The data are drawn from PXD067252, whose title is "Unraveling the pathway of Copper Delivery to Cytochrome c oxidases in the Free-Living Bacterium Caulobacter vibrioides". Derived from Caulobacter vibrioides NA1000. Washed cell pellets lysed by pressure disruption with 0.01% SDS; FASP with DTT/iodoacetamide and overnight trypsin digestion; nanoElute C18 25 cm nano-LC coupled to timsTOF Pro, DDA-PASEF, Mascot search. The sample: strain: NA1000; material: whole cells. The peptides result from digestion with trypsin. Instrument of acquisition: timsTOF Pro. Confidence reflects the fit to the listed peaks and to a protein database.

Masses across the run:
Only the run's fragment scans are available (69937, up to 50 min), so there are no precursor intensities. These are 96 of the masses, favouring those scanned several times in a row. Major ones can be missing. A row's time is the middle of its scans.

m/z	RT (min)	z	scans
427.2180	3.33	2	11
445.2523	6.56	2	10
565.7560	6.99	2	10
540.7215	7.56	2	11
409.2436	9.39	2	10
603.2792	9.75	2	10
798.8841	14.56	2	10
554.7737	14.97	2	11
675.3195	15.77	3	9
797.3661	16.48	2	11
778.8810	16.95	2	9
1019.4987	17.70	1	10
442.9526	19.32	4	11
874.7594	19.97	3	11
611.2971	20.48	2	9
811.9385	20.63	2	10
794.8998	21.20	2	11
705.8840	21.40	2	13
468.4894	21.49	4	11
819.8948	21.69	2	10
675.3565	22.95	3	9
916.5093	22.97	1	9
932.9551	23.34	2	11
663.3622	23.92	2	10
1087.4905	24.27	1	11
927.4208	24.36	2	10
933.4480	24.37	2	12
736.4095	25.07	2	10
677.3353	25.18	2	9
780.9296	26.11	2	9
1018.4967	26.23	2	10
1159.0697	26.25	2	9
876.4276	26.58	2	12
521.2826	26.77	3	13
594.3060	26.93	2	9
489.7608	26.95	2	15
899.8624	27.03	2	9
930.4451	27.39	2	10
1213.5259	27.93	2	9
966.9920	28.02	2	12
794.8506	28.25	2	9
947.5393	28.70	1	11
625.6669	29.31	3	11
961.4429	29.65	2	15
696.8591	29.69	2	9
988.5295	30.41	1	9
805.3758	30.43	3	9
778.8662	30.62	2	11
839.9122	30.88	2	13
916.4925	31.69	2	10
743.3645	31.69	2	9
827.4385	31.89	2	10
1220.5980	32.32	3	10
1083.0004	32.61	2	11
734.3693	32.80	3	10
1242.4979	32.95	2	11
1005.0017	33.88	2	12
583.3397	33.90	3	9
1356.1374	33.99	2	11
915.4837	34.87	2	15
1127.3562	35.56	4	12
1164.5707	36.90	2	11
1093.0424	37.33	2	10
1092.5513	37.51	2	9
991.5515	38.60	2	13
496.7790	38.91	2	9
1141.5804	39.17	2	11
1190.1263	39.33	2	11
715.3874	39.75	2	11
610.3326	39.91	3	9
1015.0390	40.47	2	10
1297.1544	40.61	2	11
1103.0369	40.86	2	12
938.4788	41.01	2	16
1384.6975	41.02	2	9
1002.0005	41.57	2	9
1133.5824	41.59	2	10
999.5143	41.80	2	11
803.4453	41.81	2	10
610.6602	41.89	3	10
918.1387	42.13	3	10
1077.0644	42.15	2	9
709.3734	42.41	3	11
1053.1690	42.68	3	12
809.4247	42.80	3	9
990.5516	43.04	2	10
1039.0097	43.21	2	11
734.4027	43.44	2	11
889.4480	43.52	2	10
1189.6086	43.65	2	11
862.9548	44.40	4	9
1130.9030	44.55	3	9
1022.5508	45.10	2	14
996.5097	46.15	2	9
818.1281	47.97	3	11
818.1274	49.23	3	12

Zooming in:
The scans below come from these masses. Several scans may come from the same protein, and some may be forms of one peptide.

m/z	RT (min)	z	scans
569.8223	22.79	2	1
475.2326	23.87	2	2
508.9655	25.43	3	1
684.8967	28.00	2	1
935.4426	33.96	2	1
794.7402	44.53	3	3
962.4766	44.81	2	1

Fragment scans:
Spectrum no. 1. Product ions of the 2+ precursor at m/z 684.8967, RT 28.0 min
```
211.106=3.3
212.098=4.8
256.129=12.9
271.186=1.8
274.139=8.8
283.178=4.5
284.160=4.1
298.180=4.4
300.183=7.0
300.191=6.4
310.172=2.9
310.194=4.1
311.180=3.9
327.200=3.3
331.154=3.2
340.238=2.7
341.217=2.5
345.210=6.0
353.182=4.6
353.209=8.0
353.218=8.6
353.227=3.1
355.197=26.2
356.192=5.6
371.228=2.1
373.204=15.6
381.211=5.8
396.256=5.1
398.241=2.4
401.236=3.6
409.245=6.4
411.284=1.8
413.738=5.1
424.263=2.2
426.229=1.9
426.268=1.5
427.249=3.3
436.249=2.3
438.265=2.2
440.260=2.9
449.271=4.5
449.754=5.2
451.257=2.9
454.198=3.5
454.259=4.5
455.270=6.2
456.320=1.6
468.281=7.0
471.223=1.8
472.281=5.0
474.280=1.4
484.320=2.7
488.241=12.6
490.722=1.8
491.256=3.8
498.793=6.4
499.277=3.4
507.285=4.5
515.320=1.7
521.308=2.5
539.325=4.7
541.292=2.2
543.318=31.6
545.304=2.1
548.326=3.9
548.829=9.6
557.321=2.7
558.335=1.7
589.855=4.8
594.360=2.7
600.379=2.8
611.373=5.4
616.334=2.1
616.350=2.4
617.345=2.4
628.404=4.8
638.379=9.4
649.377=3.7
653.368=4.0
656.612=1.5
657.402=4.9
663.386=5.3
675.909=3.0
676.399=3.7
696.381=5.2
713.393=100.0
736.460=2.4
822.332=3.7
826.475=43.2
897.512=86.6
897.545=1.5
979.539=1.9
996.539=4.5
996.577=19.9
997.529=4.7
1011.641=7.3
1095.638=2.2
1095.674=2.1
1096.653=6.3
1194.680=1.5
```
Sequence: ATTVVALPKPTDR (confidence 99%)
Source protein: ADP/GDP-polyphosphate phosphotransferase (ppk2, A0A0H3CBT8)
Labelled peaks:
488.241,y4
616.334,y5
713.393,y6
826.475,y7
413.738,y7²⁺
897.512,y8
996.577,y9
498.793,y9²⁺
1095.638,y10
548.326,y10²⁺
649.377,y12²⁺
274.139,b3
373.204,b4
472.281,b5
543.318,b6
1194.680,b12
471.223,y4-NH3
696.381,y6-NH3
440.260,y8-H2O²⁺
979.539,y9-NH3
539.325,y10-H2O²⁺
589.855,y11-H2O²⁺
256.129,b3-H2O
355.197,b4-H2O
454.259,b5-H2O
638.379,b7-H2O
345.210,a4
515.320,a6
300.191,int(TVV)
327.200,int(KPT)
371.228,int(TVVA)
401.236,int(TTVV)

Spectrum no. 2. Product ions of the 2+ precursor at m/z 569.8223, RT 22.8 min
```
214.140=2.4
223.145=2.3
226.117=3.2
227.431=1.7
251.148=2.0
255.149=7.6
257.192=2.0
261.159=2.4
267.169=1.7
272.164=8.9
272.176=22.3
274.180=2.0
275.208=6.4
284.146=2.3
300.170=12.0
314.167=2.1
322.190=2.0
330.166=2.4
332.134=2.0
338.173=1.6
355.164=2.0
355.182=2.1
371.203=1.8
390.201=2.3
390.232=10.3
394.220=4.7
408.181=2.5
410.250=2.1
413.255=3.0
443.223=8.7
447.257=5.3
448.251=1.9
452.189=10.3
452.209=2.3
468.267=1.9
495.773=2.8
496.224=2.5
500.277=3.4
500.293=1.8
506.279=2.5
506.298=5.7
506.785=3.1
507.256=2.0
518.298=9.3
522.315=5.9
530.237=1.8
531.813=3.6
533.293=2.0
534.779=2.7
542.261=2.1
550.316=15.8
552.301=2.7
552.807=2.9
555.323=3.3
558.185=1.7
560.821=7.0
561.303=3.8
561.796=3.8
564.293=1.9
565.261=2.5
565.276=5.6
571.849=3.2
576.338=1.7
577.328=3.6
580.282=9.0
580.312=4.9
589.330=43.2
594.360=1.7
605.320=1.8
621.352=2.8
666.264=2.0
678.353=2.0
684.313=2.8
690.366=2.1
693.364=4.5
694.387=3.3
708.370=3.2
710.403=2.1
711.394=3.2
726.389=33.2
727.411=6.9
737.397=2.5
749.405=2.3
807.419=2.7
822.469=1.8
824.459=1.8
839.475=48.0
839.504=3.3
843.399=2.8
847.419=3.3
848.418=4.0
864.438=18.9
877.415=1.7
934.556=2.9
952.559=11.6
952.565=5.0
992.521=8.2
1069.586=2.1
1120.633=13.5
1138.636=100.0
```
Sequence: WLLHAAGDKK (confidence 99%)
Source protein: ADP/GDP-polyphosphate phosphotransferase (ppk2, A0A0H3CBT8)
Labelled peaks:
275.208,y2
390.232,y3
447.257,y4
518.298,y5
589.330,y6
726.389,y7
839.475,y8
952.559,y9
300.170,b2
413.255,b3
550.316,b4
621.352,b5
749.405,b7
864.438,b8
992.521,b9
500.277,y5-H2O
355.182,y7-NH3²⁺
934.556,y9-H2O
468.267,y9-NH3²⁺
272.176,a2
522.315,a4
560.821,precursor-H2O²⁺
561.303,precursor-NH3²⁺
1138.636,precursor
251.148,int(LH)
322.190,int(LHA)

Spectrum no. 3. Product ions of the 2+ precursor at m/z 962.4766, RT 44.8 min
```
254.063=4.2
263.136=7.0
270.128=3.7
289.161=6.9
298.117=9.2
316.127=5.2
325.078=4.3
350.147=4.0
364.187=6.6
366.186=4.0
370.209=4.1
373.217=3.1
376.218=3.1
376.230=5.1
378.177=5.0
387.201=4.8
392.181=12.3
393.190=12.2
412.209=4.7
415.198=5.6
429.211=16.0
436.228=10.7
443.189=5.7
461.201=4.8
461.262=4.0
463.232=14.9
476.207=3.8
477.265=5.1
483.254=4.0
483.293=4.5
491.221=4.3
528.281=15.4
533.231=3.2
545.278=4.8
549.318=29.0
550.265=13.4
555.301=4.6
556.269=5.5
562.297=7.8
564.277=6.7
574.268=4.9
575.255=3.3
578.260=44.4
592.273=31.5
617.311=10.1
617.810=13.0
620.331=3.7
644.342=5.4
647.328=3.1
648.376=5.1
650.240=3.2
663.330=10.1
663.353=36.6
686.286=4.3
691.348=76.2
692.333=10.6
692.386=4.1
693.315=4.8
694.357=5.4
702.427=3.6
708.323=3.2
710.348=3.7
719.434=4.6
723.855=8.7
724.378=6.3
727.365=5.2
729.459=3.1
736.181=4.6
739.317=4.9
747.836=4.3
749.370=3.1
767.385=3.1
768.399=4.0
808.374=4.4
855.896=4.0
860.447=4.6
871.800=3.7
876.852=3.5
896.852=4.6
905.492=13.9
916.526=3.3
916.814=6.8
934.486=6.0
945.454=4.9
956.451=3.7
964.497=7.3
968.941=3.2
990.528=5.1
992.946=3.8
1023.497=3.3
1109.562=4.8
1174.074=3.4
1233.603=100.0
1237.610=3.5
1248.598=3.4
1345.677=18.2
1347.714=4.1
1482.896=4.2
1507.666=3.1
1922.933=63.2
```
Sequence: YVEWLPAC[+57.0215]GEAVLFNR (confidence 99%)
Source protein: ADP/GDP-polyphosphate phosphotransferase (ppk2, A0A0H3CBT8)
Labelled peaks:
289.161,y2
436.228,y3
549.318,y4
648.376,y5
719.434,y6
905.492,y8
1233.603,y11
617.311,y11²⁺
263.136,b2
392.181,b3
578.260,b4
691.348,b5
364.187,a3
550.265,a4
663.353,a5
415.198,int(VEW)
429.211,int(EWL)
528.281,int(VEWL)
617.810,y11²⁺+i

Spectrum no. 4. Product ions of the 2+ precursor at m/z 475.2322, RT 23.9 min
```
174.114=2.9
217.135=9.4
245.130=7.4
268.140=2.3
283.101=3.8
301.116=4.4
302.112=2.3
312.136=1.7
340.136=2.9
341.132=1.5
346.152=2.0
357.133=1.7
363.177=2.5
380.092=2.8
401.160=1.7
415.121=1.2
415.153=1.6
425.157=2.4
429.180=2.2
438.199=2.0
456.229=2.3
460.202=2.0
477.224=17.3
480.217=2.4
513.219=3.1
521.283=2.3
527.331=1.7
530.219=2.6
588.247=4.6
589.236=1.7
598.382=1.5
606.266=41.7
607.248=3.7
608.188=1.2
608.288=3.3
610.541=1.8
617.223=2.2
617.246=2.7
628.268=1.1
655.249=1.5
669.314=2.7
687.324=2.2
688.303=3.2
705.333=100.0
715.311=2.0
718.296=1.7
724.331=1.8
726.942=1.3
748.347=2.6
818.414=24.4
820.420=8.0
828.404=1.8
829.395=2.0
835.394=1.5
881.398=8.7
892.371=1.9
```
Sequence: MLVENGMR (confidence 99%)
Source protein: ADP/GDP-polyphosphate phosphotransferase (ppk2, A0A0H3CBT8)
Labelled peaks:
363.177,y3
477.224,y4
606.266,y5
705.333,y6
818.414,y7
245.130,b2
346.152,y3-NH3
460.202,y4-NH3
588.247,y5-H2O
589.236,y5-NH3
687.324,y6-H2O
688.303,y6-NH3
217.135,a2
283.101,int(ENG-H2O)
301.116,int(ENG)

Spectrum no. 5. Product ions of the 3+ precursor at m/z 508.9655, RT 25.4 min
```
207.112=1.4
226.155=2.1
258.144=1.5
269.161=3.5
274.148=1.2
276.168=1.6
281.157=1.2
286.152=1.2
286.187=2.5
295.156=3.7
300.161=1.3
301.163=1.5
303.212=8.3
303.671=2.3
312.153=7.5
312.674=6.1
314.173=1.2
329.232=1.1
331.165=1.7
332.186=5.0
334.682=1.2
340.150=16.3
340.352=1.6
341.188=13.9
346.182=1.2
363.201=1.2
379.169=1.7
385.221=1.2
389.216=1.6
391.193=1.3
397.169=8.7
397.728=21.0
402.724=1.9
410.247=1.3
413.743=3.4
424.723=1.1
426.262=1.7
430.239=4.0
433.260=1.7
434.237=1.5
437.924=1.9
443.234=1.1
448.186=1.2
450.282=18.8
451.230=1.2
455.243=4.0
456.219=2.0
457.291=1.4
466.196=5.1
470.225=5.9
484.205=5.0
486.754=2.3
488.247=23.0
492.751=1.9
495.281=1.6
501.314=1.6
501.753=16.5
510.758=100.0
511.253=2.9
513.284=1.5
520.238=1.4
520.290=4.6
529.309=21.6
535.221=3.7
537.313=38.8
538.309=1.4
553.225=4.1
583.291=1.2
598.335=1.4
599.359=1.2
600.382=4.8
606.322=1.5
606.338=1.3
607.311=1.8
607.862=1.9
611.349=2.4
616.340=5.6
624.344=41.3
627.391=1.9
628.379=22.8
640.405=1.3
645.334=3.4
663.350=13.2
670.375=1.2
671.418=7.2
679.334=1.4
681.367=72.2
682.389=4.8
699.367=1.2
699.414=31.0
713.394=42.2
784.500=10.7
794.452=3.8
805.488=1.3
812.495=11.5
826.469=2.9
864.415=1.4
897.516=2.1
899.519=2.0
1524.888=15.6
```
Compared with scan 1, this peptide measures about 156.10 Da heavier. The peaks in common include that scan's y4, y5, y6, y7²⁺ and y8. Shifted by that mass: that scan's b3 to 430.239 (b4 here), b4 to 529.309 (b5 here), b5 to 628.379 (b6 here), b6 to 699.414 (b7 here).
Sequence: RATTVVALPKPTDR (confidence 99%)
Source protein: ADP/GDP-polyphosphate phosphotransferase (ppk2, A0A0H3CBT8)
Labelled peaks:
391.193,y3
488.247,y4
616.340,y5
713.394,y6
413.743,y7²⁺
897.516,y8
430.239,b4
529.309,b5
628.379,b6
699.414,b7
812.495,b8
598.335,y5-H2O
300.161,y5-NH3²⁺
207.112,b4-NH3²⁺
611.349,b6-NH3
682.389,b7-NH3
501.314,a5
600.382,a6
671.418,a7
784.500,a8
1524.888,precursor

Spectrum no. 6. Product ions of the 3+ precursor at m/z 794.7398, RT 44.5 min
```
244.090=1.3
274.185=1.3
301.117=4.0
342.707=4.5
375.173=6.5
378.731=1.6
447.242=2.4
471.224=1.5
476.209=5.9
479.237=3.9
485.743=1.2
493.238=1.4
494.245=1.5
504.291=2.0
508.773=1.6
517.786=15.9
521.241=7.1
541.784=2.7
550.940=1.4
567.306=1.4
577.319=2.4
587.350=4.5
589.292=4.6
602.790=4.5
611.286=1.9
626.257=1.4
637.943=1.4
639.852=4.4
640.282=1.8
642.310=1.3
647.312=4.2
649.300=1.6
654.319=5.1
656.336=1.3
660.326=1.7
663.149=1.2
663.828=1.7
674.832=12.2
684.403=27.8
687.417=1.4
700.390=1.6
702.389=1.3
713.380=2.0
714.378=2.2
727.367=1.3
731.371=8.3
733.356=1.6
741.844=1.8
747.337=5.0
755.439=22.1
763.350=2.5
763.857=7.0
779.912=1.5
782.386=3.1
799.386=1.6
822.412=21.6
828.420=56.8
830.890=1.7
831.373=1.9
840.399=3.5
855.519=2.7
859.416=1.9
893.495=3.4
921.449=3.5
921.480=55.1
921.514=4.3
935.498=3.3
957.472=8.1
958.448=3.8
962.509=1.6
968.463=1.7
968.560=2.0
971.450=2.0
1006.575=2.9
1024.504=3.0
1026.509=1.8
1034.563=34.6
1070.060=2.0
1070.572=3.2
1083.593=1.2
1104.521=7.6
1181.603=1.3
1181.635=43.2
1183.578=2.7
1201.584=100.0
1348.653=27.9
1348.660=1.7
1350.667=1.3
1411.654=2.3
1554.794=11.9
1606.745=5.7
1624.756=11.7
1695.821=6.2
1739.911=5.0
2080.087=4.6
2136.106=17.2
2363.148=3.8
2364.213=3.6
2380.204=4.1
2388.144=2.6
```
Sequence: GVERPDPAVIFPFEPAALEDGR (confidence 99%)
Source protein: ADP/GDP-polyphosphate phosphotransferase (ppk2, A0A0H3CBT8)
Labelled peaks:
476.209,y4
589.292,y5
660.326,y6
731.371,y7
828.420,y8
957.472,y9
479.237,y9²⁺
1104.521,y10
1201.584,y11
1348.653,y12
674.832,y12²⁺
654.319,b6
822.412,b8
921.480,b9
1034.563,b10
517.786,b10²⁺
1181.635,b11
639.852,b12²⁺
713.380,b13²⁺
1554.794,b14
1183.578,y11-H2O
733.356,b7-H2O
508.773,b10-H2O²⁺
1006.575,a10
471.224,int(PFEP)
521.241,int(FPFE)

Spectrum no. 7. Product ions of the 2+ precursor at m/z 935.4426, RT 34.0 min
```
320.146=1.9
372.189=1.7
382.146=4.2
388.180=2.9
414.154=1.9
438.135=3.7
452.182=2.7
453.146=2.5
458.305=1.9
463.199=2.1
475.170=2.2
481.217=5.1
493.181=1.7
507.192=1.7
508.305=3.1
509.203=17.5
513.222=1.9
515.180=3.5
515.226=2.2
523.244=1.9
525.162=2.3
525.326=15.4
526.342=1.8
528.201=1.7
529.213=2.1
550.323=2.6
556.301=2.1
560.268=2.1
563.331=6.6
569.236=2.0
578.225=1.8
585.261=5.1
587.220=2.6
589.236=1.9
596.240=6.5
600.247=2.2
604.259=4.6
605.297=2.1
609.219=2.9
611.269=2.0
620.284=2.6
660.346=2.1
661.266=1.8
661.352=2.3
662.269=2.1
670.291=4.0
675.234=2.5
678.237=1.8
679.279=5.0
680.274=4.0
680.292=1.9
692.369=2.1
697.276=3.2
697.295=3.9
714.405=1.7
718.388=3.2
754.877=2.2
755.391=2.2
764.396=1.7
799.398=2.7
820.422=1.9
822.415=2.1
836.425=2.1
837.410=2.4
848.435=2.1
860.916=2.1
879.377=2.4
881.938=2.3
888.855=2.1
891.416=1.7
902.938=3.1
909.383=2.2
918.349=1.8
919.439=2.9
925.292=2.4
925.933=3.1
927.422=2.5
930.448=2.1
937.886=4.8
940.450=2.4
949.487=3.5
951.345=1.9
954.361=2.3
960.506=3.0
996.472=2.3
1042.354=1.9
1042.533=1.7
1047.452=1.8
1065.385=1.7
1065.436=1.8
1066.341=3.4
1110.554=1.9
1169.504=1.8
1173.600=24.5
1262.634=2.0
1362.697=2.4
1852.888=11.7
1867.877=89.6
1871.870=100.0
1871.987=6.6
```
Sequence: VM[+15.9949]DFSTPQQQEQFLR (confidence 90%)
Source protein: ADP/GDP-polyphosphate phosphotransferase (ppk2, A0A0H3CBT8)
Labelled peaks:
563.331,y4
692.369,y5
820.422,y6
1173.600,y9
754.877,y12²⁺
509.203,b4
596.240,b5
697.295,b6
578.225,b5-H2O
679.279,b6-H2O

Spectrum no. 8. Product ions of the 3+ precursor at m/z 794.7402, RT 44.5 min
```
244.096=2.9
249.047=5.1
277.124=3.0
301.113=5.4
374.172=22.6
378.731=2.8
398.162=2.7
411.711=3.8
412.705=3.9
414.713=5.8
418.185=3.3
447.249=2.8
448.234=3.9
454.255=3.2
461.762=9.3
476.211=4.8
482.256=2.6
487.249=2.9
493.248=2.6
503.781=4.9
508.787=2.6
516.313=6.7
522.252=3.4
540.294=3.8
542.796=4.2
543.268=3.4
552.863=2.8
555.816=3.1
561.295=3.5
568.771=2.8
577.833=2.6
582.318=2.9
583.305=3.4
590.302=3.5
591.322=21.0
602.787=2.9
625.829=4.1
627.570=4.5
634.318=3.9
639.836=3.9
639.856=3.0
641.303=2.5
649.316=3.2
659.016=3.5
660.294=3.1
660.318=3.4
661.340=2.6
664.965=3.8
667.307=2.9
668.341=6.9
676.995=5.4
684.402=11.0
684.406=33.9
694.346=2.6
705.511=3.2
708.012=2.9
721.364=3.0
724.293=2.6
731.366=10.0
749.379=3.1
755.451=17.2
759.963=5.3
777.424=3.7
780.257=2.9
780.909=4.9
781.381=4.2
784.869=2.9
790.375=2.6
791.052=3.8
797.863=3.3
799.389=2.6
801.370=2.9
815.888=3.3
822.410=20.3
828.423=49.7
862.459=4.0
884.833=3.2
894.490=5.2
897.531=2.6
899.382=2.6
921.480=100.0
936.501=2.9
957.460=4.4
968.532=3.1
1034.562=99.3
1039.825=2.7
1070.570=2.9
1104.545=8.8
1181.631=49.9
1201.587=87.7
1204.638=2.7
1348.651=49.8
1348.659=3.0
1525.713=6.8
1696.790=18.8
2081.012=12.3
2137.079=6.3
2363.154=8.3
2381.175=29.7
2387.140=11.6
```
Same precursor as scan 6 and at about the same time. Shared peaks include scan 6's y4, y6, y7, y8, y9, y10, y11 and y12.
Sequence: GVERPDPAVIFPFEPAALEDGR (confidence 90%)
Source protein: ADP/GDP-polyphosphate phosphotransferase (ppk2, A0A0H3CBT8)
Labelled peaks:
476.211,y4
660.318,y6
731.366,y7
828.423,y8
414.713,y8²⁺
957.460,y9
1104.545,y10
1201.587,y11
1348.651,y12
780.909,y14²⁺
822.410,b8
411.711,b8²⁺
921.480,b9
1034.562,b10
1181.631,b11
591.322,b11²⁺
639.836,b12²⁺
508.787,b10-H2O²⁺
582.318,b11-H2O²⁺
374.172,int(PFE)

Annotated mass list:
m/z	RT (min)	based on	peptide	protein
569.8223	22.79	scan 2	WLLHAAGDKK	ppk2
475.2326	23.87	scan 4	MLVENGMR	ppk2
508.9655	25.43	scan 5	RATTVVALPKPTDR	ppk2
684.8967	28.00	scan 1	ATTVVALPKPTDR	ppk2
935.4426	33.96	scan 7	VM[+15.9949]DFSTPQQQEQFLR	ppk2
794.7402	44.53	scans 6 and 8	GVERPDPAVIFPFEPAALEDGR	ppk2
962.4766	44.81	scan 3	YVEWLPAC[+57.0215]GEAVLFNR	ppk2

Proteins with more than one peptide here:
- Scans 1, 2, 3, 4, 5, 6, 7 and 8: 7 peptides of ADP/GDP-polyphosphate phosphotransferase (ppk2, A0A0H3CBT8). These scans cover residues 58-71, 81-96, 107-121, 129-136, 216-225 and 229-250 of its 253 residues.